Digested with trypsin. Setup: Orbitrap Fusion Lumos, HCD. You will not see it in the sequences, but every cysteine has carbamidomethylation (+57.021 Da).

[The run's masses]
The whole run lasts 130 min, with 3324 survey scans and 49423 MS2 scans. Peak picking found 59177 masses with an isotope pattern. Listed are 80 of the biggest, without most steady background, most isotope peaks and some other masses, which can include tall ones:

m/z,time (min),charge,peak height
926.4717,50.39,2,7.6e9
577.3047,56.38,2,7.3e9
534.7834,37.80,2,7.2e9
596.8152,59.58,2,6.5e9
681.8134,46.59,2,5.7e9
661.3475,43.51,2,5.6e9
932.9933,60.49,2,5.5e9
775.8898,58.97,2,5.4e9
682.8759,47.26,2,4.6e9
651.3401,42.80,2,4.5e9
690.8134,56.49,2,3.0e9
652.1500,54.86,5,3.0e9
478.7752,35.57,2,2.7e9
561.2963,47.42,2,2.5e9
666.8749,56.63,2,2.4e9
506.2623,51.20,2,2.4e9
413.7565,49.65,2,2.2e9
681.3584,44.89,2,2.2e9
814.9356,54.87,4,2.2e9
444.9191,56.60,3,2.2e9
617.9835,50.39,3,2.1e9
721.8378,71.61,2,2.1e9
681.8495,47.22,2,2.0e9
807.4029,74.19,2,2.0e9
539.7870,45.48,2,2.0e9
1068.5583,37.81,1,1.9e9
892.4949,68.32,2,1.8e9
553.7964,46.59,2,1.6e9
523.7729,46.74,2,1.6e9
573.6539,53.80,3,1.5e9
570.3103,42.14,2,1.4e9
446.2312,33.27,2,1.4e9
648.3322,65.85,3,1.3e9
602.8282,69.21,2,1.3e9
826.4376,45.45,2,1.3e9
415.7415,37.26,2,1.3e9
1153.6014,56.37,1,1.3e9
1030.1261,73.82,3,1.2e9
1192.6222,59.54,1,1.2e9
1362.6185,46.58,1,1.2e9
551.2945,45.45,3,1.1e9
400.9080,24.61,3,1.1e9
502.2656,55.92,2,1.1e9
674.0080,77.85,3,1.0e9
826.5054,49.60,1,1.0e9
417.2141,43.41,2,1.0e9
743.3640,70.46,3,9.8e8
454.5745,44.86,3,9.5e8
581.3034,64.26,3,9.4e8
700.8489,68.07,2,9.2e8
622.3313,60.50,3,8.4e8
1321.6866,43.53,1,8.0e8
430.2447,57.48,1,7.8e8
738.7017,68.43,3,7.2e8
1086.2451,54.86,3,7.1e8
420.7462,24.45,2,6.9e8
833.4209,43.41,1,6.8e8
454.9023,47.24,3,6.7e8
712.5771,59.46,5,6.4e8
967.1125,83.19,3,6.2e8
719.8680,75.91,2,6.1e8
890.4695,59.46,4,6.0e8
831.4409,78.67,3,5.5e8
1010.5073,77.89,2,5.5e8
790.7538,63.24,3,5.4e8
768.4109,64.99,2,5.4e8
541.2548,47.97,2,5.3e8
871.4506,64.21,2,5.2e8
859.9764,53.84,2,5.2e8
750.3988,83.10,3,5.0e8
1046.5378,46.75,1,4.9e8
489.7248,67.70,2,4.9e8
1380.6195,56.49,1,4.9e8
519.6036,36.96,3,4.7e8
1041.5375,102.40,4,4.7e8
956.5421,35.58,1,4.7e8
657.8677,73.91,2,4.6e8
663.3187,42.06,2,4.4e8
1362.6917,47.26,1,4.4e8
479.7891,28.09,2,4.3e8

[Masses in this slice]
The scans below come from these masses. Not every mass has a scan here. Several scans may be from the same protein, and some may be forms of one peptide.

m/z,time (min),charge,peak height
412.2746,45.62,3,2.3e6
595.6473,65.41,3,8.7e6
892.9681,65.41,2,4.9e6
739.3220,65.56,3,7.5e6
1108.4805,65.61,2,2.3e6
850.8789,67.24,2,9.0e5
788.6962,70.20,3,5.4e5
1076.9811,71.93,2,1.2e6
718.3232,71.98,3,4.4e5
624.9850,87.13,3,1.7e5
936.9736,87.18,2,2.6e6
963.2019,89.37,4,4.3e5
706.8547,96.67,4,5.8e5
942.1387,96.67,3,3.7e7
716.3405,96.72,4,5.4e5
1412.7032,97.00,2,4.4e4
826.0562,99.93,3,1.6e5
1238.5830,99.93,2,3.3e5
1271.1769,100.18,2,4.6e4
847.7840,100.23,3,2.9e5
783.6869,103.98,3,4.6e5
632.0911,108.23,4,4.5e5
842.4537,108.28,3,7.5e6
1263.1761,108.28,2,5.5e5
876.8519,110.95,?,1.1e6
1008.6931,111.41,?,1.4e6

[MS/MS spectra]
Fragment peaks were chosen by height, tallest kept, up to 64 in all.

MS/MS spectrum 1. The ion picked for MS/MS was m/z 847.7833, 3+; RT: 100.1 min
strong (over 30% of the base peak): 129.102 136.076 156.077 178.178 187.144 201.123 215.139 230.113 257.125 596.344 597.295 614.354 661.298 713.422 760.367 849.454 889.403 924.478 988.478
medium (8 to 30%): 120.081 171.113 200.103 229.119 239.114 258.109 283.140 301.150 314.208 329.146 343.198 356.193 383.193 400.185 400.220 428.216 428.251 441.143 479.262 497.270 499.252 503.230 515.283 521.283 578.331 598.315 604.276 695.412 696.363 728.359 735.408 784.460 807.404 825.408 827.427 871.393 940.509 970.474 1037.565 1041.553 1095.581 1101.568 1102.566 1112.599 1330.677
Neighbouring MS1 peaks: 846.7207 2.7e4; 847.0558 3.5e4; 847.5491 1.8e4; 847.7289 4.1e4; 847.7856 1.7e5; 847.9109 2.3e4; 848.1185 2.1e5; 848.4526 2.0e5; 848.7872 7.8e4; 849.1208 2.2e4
Peptide matches:
1. TLVNSVVAQEAVTQIVEVGTM(+15.99)VTH (99%)
Fragment assignments: 156.077 [y1], 257.125 [y2], 356.193 [y3], 503.230 [y4], 604.276 [y5], 661.298 [y6], 760.367 [y7], 889.403 [y8], 988.478 [y9], 1101.568 [y10], 1330.677 [y12], 215.139 [b2], 314.208 [b3], 428.251 [b4], 515.283 [b5], 614.354 [b6], 713.422 [b7], 784.460 [b8], 1041.553 [b10], 1112.599 [b11], 239.114 [y2-H2O], 825.408 [y8-CH4SO], 871.393 [y8-H2O], 924.478 [y9-CH4SO], 970.474 [y9-H2O], 1037.565 [y10-CH4SO], 497.270 [b5-H2O], 596.344 [b6-H2O], 695.412 [b7-H2O], 187.144 [a2], 171.113 [VA internal], 200.103 [AQ internal], 201.123 [VT internal], 229.119 [VE internal], 230.113 [TQ internal], 258.109 [QE internal], 283.140 [VNS-H2O internal], 301.150 [VNS internal], 329.146 [AQE internal], 343.198 [TQI internal], 400.185 [AQEA internal], 400.220 [VNSV internal], 428.216 [VAQE internal], 1102.566 [y10 isotope]

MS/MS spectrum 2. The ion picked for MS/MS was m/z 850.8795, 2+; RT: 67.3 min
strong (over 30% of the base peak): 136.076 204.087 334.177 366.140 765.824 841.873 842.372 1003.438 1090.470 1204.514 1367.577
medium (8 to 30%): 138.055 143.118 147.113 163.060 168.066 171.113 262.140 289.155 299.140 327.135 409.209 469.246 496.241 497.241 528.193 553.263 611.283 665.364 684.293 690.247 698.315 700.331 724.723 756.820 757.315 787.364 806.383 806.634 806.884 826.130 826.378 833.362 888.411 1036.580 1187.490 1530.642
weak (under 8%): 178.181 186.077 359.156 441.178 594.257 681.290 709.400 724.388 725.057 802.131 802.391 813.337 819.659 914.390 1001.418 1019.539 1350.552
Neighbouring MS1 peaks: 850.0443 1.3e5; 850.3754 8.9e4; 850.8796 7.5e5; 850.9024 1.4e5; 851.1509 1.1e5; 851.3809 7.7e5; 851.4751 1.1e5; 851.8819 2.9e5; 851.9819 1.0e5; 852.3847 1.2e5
Peptide matches:
1. GIYYNSDTSFGSFDK (99%)
Fragment assignments: 147.113 [y1], 262.140 [y2], 409.209 [y3], 496.241 [y4], 553.263 [y5], 700.331 [y6], 787.364 [y7], 888.411 [y8], 1003.438 [y9], 1090.470 [y10], 1204.514 [y11], 1367.577 [y12], 684.293 [y12++], 1530.642 [y13], 765.824 [y13++], 171.113 [b2], 334.177 [b3], 497.241 [b4], 611.283 [b5], 698.315 [b6], 813.337 [b7], 914.390 [b8], 1001.418 [b9], 1350.552 [y12-NH3], 756.820 [y13-H2O++], 757.315 [y13-NH3++], 594.257 [b5-NH3], 681.290 [b6-NH3], 143.118 [a2], 469.246 [a4], 841.873 [p-H2O++], 299.140 [YY-CO internal], 327.135 [YY internal], 441.178 [YYN internal], 136.076 [imm(Y)], 842.372 [p-H2O++ isotope]

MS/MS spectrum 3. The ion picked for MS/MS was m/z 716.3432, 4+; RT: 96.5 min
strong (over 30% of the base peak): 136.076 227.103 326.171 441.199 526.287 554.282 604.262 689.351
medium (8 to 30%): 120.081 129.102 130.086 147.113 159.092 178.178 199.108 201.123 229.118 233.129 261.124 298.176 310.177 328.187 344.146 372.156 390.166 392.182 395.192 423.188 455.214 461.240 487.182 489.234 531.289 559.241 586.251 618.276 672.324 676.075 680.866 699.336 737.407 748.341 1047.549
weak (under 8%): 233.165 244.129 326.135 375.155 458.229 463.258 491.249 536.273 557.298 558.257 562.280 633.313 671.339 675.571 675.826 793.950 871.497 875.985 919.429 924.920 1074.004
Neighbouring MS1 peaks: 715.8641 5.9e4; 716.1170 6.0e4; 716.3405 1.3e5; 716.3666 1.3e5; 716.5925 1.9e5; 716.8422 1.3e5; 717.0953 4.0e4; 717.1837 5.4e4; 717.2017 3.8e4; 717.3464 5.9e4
Peptide matches:
1. YPEVDLPTVGSMLSIWADRPSAEYK and a calcium ion in place of two protons (+37.947 Da), position not fixed by the fragments (40%)
Fragment assignments: 147.113 [y1], 310.177 [y2], 924.920 [y16++], 675.571 [y24++++], 261.124 [b2], 390.166 [b3], 489.234 [b4], 604.262 [b5], 129.102 [y1-H2O], 130.086 [y1-NH3], 372.156 [b3-H2O], 586.251 [b5-H2O], 699.336 [b6-H2O], 233.129 [a2], 461.240 [a4], 244.129 [VGS internal], 298.176 [PTV internal], 326.135 [EVD-H2O internal], 326.171 [PEV internal], 328.187 [VDL internal], 344.146 [EVD internal], 441.199 [PEVD internal], 554.282 [PEVDL internal], 136.076 [imm(Y)], 159.092 [imm(W)], 675.826 [y24++++ isotope], 676.075 [y24++++ 2nd isotope]

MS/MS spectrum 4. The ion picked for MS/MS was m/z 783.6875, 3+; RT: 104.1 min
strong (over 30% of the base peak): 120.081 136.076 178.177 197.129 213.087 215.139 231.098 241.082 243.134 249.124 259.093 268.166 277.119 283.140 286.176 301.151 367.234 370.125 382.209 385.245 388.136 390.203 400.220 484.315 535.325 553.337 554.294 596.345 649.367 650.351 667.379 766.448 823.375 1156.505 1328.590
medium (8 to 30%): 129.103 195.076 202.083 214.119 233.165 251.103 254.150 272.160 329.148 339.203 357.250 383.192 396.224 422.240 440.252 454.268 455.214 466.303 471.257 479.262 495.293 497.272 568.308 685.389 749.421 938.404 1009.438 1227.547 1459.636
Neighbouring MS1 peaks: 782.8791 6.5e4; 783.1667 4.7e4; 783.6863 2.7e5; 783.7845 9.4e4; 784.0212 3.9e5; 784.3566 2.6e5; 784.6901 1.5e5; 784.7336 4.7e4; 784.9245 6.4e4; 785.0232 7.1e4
Peptide matches:
1. EEEIFELMTAFADHNKDYF (99%)
Fragment assignments: 329.148 [y2], 823.375 [y6], 938.404 [y7], 1009.438 [y8], 1156.505 [y9], 1227.547 [y10], 1328.590 [y11], 1459.636 [y12], 259.093 [b2], 388.136 [b3], 241.082 [b2-H2O], 370.125 [b3-H2O], 231.098 [a2], 390.203 [EIF internal], 120.081 [imm(F)], 136.076 [imm(Y)]

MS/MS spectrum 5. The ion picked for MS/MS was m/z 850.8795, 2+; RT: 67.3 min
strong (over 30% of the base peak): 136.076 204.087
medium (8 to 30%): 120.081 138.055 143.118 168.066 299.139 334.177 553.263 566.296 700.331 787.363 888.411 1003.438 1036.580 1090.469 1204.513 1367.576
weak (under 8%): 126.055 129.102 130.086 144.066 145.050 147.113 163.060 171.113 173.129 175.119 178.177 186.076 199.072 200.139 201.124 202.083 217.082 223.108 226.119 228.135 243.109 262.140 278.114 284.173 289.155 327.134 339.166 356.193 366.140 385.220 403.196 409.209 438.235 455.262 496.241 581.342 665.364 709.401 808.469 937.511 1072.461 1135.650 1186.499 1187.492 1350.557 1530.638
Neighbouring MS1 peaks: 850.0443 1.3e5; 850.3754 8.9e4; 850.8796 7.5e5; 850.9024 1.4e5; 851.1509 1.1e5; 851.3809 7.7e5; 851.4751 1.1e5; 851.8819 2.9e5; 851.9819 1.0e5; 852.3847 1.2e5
Same precursor as scan 2 and at about the same time. Recurring here: that scan's y6, y7, y8, y9, y10, y11, y12 and y13.
Peptide matches:
1. GIYYNSDTSFGSFDK (99%)
Fragment assignments: 147.113 [y1], 262.140 [y2], 409.209 [y3], 496.241 [y4], 553.263 [y5], 700.331 [y6], 787.363 [y7], 888.411 [y8], 1003.438 [y9], 1090.469 [y10], 1204.513 [y11], 1367.576 [y12], 1530.638 [y13], 171.113 [b2], 334.177 [b3], 129.102 [y1-H2O], 130.086 [y1-NH3], 1072.461 [y10-H2O], 1186.499 [y11-H2O], 1350.557 [y12-NH3], 1187.492 [b11-H2O], 143.118 [a2], 199.072 [DT-H2O internal], 202.083 [NS internal], 217.082 [DT internal], 278.114 [YN internal], 299.139 [YY-CO internal], 327.134 [YY internal], 120.081 [imm(F)], 136.076 [imm(Y)]

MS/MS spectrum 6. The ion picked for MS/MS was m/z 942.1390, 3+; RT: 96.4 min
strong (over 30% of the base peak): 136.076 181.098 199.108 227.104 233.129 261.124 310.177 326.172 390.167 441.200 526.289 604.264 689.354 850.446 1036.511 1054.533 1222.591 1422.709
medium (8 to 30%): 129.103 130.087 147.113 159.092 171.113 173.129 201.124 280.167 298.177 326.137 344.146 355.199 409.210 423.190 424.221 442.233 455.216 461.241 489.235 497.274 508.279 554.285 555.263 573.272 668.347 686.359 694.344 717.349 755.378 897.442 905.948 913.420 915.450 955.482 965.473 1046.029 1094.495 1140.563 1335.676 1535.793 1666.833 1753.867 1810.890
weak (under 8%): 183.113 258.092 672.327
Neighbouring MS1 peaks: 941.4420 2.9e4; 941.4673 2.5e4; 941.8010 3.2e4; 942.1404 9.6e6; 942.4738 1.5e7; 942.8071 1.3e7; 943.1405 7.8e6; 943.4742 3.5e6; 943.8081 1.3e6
Peptide matches:
1. YPEVDLPTVGSMLSIWADRPSAEYK (99%)
Fragment assignments: 147.113 [y1], 310.177 [y2], 694.344 [y6], 850.446 [y7], 965.473 [y8], 1036.511 [y9], 1222.591 [y10], 1335.676 [y11], 668.347 [y11++], 1422.709 [y12], 1535.793 [y13], 1666.833 [y14], 1753.867 [y15], 1810.890 [y16], 905.948 [y16++], 955.482 [y17++], 1054.533 [y19++], 261.124 [b2], 390.167 [b3], 489.235 [b4], 604.264 [b5], 717.349 [b6], 915.450 [b8], 129.103 [y1-H2O], 130.087 [y1-NH3], 1046.029 [y19-NH3++], 897.442 [b8-H2O], 1140.563 [b11-H2O], 233.129 [a2], 461.241 [a4], 689.354 [a6], 171.113 [PT-CO internal], 173.129 [TV-CO internal], 181.098 [PT-H2O internal], 183.113 [TV-H2O internal], 199.108 [PT internal], 201.124 [TV internal], 227.104 [PE internal], 280.167 [PTV-H2O internal], 298.177 [PTV internal], 326.137 [EVD-H2O internal], 326.172 [PEV internal], 344.146 [EVD internal], 355.199 [PTVG internal], 441.200 [PEVD internal], 442.233 [PTVGS internal], 554.285 [PEVDL internal], 573.272 [PTVGSM internal], 136.076 [imm(Y)], 159.092 [imm(W)]

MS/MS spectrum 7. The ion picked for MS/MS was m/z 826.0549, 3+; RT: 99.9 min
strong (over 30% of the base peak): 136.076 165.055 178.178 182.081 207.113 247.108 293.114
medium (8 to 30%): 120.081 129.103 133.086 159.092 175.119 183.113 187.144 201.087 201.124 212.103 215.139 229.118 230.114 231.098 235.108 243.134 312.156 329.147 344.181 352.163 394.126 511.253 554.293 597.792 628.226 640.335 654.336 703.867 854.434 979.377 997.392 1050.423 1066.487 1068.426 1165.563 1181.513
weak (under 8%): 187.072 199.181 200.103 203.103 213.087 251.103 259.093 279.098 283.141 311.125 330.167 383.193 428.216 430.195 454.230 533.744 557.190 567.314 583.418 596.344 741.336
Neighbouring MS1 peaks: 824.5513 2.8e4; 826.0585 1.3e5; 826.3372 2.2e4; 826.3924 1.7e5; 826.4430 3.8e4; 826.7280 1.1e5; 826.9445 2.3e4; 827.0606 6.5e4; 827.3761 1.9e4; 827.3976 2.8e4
Peptide matches:
1. AYYDDPNGTALTQAEVTELIEY (90%)
Fragment assignments: 182.081 [y1], 311.125 [y2], 235.108 [b2], 628.226 [b5], 997.392 [b9], 1068.426 [b10], 1181.513 [b11], 293.114 [y2-H2O], 979.377 [b9-H2O], 1050.423 [b10-H2O], 207.113 [a2], 212.103 [GTA-H2O internal], 230.114 [GTA internal], 312.156 [EVT-H2O internal], 329.147 [QAE internal], 330.167 [EVT internal], 344.181 [TEL internal], 394.126 [YDD internal], 428.216 [QAEV internal], 430.195 [TQAE internal], 554.293 [PNGTAL internal], 557.190 [YYDD internal], 136.076 [imm(Y)]

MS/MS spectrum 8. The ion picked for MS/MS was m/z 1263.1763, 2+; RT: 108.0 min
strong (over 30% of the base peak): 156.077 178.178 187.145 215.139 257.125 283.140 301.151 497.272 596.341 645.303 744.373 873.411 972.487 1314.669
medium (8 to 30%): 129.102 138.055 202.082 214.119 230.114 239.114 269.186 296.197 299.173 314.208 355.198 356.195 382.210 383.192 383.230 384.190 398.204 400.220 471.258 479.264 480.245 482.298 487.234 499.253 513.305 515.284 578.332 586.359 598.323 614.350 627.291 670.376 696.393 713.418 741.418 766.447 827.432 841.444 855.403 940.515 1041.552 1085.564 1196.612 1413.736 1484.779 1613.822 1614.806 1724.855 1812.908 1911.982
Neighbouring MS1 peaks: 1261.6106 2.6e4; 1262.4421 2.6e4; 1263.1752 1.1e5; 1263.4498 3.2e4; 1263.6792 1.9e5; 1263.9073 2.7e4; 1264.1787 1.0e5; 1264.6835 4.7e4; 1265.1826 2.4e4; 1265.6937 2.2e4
Against scan 1, this peptide measures about 15.99 Da lighter. Recurring here: that scan's b3, b5, b6, b7, b10, y1, y2 and y3. Shifted by that mass: scan 1's y4 to 487.234, y6 to 645.303, y7 to 744.373, y8 to 873.411, y9 to 972.487.
Peptide matches:
1. TLVNSVVAQEAVTQIVEVGTMVTH (99%)
Fragment assignments: 156.077 [y1], 257.125 [y2], 356.195 [y3], 487.234 [y4], 645.303 [y6], 744.373 [y7], 873.411 [y8], 972.487 [y9], 1085.564 [y10], 1314.669 [y12], 1413.736 [y13], 1484.779 [y14], 1613.822 [y15], 1812.908 [y17], 1911.982 [y18], 215.139 [b2], 314.208 [b3], 515.284 [b5], 614.350 [b6], 713.418 [b7], 1041.552 [b10], 239.114 [y2-H2O], 627.291 [y6-H2O], 855.403 [y8-H2O], 1196.612 [y11-NH3], 1724.855 [y16-NH3], 296.197 [b3-H2O], 497.272 [b5-H2O], 596.341 [b6-H2O], 696.393 [b7-NH3], 766.447 [b8-H2O], 187.145 [a2], 586.359 [a6], 202.082 [NS internal], 214.119 [VN internal], 230.114 [TQ internal], 283.140 [VNS-H2O internal], 299.173 [VAQ internal], 301.151 [VNS internal], 400.220 [VNSV internal]

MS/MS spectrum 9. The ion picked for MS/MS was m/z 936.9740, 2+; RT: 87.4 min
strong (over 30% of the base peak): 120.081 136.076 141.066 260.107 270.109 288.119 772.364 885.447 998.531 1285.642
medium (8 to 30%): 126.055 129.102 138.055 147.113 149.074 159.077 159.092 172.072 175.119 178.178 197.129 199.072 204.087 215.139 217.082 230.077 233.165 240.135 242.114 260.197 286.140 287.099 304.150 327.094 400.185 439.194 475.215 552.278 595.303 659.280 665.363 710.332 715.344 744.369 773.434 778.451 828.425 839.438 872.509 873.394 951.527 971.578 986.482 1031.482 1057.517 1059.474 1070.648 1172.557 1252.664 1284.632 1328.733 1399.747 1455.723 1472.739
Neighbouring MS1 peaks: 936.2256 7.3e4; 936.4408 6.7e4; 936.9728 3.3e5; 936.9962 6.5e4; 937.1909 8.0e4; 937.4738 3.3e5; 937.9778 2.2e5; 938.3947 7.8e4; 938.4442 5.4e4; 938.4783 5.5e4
Peptide matches:
1. ASELGYSDVHLLLGNDGL (99%)
Fragment assignments: 304.150 [y3], 475.215 [y5], 951.527 [y9], 1252.664 [y12], 1472.739 [y14], 159.077 [b2], 288.119 [b3], 1059.474 [b10], 1172.557 [b11], 1285.642 [b12], 286.140 [y3-H2O], 400.185 [y4-H2O], 141.066 [b2-H2O], 270.109 [b3-H2O], 1031.482 [a10], 287.099 [GND internal], 439.194 [SDVH internal], 136.076 [imm(Y)]

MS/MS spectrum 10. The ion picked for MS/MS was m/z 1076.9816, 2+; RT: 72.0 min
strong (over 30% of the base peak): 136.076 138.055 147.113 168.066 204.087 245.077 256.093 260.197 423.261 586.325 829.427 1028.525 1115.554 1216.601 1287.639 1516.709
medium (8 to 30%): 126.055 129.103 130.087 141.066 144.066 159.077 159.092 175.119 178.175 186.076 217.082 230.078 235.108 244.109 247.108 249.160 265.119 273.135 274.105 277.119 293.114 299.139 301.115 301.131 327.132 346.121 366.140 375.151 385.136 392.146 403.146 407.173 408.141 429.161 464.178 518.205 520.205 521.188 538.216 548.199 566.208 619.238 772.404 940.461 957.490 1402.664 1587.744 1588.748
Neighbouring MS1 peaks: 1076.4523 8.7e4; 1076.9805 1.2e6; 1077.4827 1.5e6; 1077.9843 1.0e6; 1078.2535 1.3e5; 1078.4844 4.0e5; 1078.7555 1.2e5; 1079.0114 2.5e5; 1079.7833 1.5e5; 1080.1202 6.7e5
Peptide matches:
1. GTDEYANDATSAQGWYYLK (99%)
Fragment assignments: 147.113 [y1], 260.197 [y2], 423.261 [y3], 586.325 [y4], 772.404 [y5], 829.427 [y6], 957.490 [y7], 1028.525 [y8], 1115.554 [y9], 1216.601 [y10], 1287.639 [y11], 1402.664 [y12], 1516.709 [y13], 1587.744 [y14], 159.077 [b2], 274.105 [b3], 403.146 [b4], 566.208 [b5], 129.103 [y1-H2O], 130.087 [y1-NH3], 940.461 [y7-NH3], 141.066 [b2-H2O], 256.093 [b3-H2O], 385.136 [b4-H2O], 548.199 [b5-H2O], 619.238 [b6-H2O], 375.151 [a4], 538.216 [a5], 217.082 [TD internal], 230.078 [ND internal], 235.108 [YA internal], 244.109 [GW internal], 245.077 [DE internal], 265.119 [EY-CO internal], 293.114 [EY internal], 299.139 [YY-CO internal], 301.115 [AND internal], 327.132 [YY internal], 407.173 [GWY internal], 408.141 [DEY internal], 464.178 [YAND internal], 136.076 [imm(Y)], 159.092 [imm(W)], 1588.748 [y14 isotope]

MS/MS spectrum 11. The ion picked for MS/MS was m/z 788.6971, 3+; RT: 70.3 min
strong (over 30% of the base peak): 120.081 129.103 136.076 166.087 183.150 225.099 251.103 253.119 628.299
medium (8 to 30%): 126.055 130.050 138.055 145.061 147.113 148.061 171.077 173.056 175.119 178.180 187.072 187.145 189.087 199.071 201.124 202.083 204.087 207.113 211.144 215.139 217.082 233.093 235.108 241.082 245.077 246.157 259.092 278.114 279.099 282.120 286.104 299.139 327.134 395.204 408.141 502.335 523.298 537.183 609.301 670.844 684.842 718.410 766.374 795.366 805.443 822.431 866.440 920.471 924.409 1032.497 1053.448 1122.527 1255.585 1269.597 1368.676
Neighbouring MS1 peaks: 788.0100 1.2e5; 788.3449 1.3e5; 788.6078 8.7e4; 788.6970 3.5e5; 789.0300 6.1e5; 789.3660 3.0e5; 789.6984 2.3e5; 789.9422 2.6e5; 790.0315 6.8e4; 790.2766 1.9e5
Peptide matches:
1. SHGLKPMAFNDGIYYNSDTSF (99%)
Fragment assignments: 166.087 [y1], 253.119 [y2], 225.099 [b2], 282.120 [b3], 395.204 [b4], 523.298 [b5], 822.431 [b8], 1255.585 [b12], 628.299 [b12++], 1368.676 [b13], 684.842 [b13++], 766.374 [b14++], 235.108 [y2-H2O], 120.081 [imm(F)], 136.076 [imm(Y)]

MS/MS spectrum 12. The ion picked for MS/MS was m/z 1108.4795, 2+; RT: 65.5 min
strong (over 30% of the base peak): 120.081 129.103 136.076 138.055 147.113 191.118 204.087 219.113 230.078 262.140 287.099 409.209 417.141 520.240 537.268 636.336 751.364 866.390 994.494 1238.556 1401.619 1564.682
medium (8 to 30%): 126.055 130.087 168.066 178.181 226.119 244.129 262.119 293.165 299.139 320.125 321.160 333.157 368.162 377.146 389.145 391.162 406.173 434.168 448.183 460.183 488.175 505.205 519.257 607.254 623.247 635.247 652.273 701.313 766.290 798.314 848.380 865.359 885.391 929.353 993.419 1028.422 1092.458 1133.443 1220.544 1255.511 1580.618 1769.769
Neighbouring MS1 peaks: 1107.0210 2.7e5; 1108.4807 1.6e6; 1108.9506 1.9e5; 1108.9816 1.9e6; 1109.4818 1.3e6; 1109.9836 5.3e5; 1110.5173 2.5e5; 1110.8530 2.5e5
Peptide matches:
1. AFNDGFYYEDKDDVQFDK (99%)
Fragment assignments: 147.113 [y1], 262.140 [y2], 409.209 [y3], 537.268 [y4], 636.336 [y5], 751.364 [y6], 866.390 [y7], 994.494 [y8], 1238.556 [y10], 1401.619 [y11], 701.313 [y11++], 1564.682 [y12], 219.113 [b2], 333.157 [b3], 448.183 [b4], 505.205 [b5], 652.273 [b6], 1580.618 [b13], 129.103 [y1-H2O], 130.087 [y1-NH3], 244.129 [y2-H2O], 519.257 [y4-H2O], 520.240 [y4-NH3], 848.380 [y7-H2O], 1220.544 [y10-H2O], 488.175 [b5-NH3], 635.247 [b6-NH3], 798.314 [b7-NH3], 191.118 [a2], 230.078 [ND internal], 262.119 [FN internal], 287.099 [NDG internal], 320.125 [DGF internal], 368.162 [GFY internal], 377.146 [FND internal], 391.162 [QFD internal], 434.168 [FNDG internal], 120.081 [imm(F)], 136.076 [imm(Y)]

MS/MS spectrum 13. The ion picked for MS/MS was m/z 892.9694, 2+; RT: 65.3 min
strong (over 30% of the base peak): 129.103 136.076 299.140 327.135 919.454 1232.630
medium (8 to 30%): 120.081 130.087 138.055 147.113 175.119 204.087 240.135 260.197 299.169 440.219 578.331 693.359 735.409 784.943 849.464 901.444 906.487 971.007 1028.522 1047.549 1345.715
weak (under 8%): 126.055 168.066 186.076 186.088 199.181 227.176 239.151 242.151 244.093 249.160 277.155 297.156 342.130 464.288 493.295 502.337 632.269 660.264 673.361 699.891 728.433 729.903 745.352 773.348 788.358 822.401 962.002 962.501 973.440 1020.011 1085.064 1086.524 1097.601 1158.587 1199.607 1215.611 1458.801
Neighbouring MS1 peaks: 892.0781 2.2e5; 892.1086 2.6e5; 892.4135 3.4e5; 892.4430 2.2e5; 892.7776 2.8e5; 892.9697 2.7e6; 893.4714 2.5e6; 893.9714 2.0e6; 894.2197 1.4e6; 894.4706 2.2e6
Peptide matches:
1. YYILGQKPEDGGGFLK (99%)
Fragment assignments: 147.113 [y1], 260.197 [y2], 464.288 [y4], 578.331 [y6], 693.359 [y7], 822.401 [y8], 919.454 [y9], 1047.549 [y10], 1232.630 [y12], 1345.715 [y13], 673.361 [y13++], 1458.801 [y14], 729.903 [y14++], 327.135 [b2], 440.219 [b3], 129.103 [y1-H2O], 130.087 [y1-NH3], 901.444 [y9-H2O], 1158.587 [y11-NH3], 1215.611 [y12-NH3], 299.140 [a2], 186.088 [GQ internal], 199.181 [IL-CO internal], 227.176 [IL internal], 249.160 [YI-CO internal], 277.155 [YI internal], 299.169 [LGQ internal], 342.130 [PED internal], 120.081 [imm(F)], 136.076 [imm(Y)]

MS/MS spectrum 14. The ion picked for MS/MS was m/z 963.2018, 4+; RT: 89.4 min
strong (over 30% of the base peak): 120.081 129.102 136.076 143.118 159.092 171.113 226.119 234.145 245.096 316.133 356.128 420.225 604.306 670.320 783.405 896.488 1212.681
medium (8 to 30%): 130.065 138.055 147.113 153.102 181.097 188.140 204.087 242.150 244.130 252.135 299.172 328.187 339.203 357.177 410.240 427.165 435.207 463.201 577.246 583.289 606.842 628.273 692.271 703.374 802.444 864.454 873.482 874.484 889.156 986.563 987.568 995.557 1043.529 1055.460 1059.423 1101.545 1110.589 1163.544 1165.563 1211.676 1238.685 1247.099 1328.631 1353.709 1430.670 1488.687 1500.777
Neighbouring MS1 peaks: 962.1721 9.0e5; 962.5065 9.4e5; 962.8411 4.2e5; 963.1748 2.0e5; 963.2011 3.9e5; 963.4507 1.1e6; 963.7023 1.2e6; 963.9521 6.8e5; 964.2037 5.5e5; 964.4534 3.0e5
Peptide matches:
1. GLQPM(+15.99)AFNDGFYYEDKDDVQFDKDVLISYWSK (99%)
Fragment assignments: 147.113 [y1], 234.145 [y2], 420.225 [y3], 583.289 [y4], 670.320 [y5], 783.405 [y6], 896.488 [y7], 995.557 [y8], 1110.589 [y9], 1238.685 [y10], 1353.709 [y11], 1500.777 [y12], 864.454 [y14++], 1043.529 [y17++], 1165.563 [y19++], 1247.099 [y20++], 1328.631 [y21++], 1430.670 [y23++], 171.113 [b2], 299.172 [b3], 129.102 [y1-H2O], 153.102 [b2-H2O], 143.118 [a2], 226.119 [QP internal], 244.130 [DK internal], 245.096 [PM(+15.99) internal], 316.133 [PM(+15.99)A internal], 328.187 [DVL internal], 339.203 [LQP internal], 463.201 [PM(+15.99)AF internal], 577.246 [PM(+15.99)AFN internal], 692.271 [PM(+15.99)AFND internal], 120.081 [imm(F)], 136.076 [imm(Y)], 159.092 [imm(W)]
Another precursor seems to contribute: LQDAFSAIGQNADLDLPQIAVVGGQSAGK [z=3] - 242.150 [b2], 357.177 [b3], 604.306 [y7], 703.374 [y8], 802.444 [y9], 873.482 [y10], 986.563 [y11], 1211.676 [y13]

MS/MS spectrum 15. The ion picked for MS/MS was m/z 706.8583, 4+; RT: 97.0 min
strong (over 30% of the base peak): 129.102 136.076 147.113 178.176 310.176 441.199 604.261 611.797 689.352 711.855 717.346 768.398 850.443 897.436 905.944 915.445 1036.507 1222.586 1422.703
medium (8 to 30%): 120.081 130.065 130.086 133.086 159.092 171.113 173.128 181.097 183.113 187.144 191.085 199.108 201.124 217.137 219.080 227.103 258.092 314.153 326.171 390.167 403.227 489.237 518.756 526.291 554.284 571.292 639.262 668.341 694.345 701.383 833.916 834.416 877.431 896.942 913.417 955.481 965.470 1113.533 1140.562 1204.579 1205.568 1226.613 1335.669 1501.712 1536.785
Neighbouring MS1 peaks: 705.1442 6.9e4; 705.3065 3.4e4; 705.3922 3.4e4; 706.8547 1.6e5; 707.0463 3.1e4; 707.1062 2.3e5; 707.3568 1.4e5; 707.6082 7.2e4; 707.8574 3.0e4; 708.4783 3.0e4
The same neutral mass as scan 6, at another charge. The peaks in common include scan 6's y8, y9, y10, y11, y11++, y12, y16++ and y17++.
Peptide matches:
1. YPEVDLPTVGSMLSIWADRPSAEYK (95%)
Fragment assignments: 147.113 [y1], 310.176 [y2], 694.345 [y6], 850.443 [y7], 965.470 [y8], 1036.507 [y9], 518.756 [y9++], 1222.586 [y10], 611.797 [y10++], 1335.669 [y11], 668.341 [y11++], 1422.703 [y12], 711.855 [y12++], 768.398 [y13++], 833.916 [y14++], 877.431 [y15++], 905.944 [y16++], 955.481 [y17++], 390.167 [b3], 489.237 [b4], 604.261 [b5], 717.346 [b6], 915.445 [b8], 129.102 [y1-H2O], 130.086 [y1-NH3], 1204.579 [y10-H2O], 1205.568 [y10-NH3], 896.942 [y16-H2O++], 897.436 [b8-H2O], 1140.562 [b11-H2O], 689.352 [a6], 171.113 [PT-CO internal], 173.128 [TV-CO internal], 181.097 [PT-H2O internal], 183.113 [TV-H2O internal], 191.085 [SM-CO internal], 199.108 [PT internal], 201.124 [TV internal], 219.080 [SM internal], 227.103 [PE internal], 326.171 [PEV internal], 441.199 [PEVD internal], 554.284 [PEVDL internal], 136.076 [imm(Y)], 159.092 [imm(W)], 834.416 [y14++ isotope]

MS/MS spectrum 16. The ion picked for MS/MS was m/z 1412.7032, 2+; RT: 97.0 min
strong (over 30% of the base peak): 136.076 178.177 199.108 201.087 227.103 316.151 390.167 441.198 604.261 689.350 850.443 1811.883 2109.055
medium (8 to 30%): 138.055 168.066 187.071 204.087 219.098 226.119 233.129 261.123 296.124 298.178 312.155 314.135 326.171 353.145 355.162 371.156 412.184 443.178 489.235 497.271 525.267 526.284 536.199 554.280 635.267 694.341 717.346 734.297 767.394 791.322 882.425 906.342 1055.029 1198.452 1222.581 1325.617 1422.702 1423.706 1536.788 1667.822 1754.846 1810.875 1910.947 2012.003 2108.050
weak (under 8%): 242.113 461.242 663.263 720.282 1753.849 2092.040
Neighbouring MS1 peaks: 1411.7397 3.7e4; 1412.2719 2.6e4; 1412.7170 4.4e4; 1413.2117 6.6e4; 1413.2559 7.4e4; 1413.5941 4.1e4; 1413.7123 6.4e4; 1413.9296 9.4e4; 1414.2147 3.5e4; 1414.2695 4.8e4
Same neutral mass as scan 6, at another charge. The peaks in common include that scan's b5, b6, y6, y7, y10, y12, y15 and y16.
Peptide matches:
1. YPEVDLPTVGSMLSIWADRPSAEYK (90%)
Fragment assignments: 694.341 [y6], 850.443 [y7], 1222.581 [y10], 1422.702 [y12], 1753.849 [y15], 1810.875 [y16], 2108.050 [y19], 261.123 [b2], 390.167 [b3], 489.235 [b4], 604.261 [b5], 717.346 [b6], 233.129 [a2], 461.242 [a4], 689.350 [a6], 298.178 [PTV internal], 326.171 [PEV internal], 441.198 [PEVD internal], 554.280 [PEVDL internal], 136.076 [imm(Y)], 1754.846 [y15 isotope]

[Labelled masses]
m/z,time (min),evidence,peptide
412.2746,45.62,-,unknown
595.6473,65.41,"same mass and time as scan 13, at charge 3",YYILGQKPEDGGGFLK
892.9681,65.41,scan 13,YYILGQKPEDGGGFLK
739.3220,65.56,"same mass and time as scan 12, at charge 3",AFNDGFYYEDKDDVQFDK
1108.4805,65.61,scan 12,AFNDGFYYEDKDDVQFDK
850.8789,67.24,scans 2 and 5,GIYYNSDTSFGSFDK
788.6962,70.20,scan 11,SHGLKPMAFNDGIYYNSDTSF
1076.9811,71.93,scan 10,GTDEYANDATSAQGWYYLK
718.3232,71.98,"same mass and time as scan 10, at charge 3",GTDEYANDATSAQGWYYLK
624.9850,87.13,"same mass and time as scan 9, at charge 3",ASELGYSDVHLLLGNDGL
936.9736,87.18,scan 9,ASELGYSDVHLLLGNDGL
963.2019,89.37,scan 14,GLQPM(+15.99)AFNDGFYYEDKDDVQFDKDVLISYWSK
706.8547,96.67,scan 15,YPEVDLPTVGSMLSIWADRPSAEYK
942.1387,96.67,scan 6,YPEVDLPTVGSMLSIWADRPSAEYK
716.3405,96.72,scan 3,YPEVDLPTVGSMLSIWADRPSAEYK with a calcium ion in place of two protons (+37.947 Da); the site is not settled (only a guess)
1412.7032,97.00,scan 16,YPEVDLPTVGSMLSIWADRPSAEYK
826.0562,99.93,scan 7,AYYDDPNGTALTQAEVTELIEY
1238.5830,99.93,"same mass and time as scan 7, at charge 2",AYYDDPNGTALTQAEVTELIEY
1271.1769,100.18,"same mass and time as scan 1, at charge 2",TLVNSVVAQEAVTQIVEVGTM(+15.99)VTH
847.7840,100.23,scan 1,TLVNSVVAQEAVTQIVEVGTM(+15.99)VTH
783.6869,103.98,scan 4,EEEIFELMTAFADHNKDYF
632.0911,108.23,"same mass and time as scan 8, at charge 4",TLVNSVVAQEAVTQIVEVGTMVTH
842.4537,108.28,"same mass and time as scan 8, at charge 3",TLVNSVVAQEAVTQIVEVGTMVTH
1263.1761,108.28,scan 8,TLVNSVVAQEAVTQIVEVGTMVTH
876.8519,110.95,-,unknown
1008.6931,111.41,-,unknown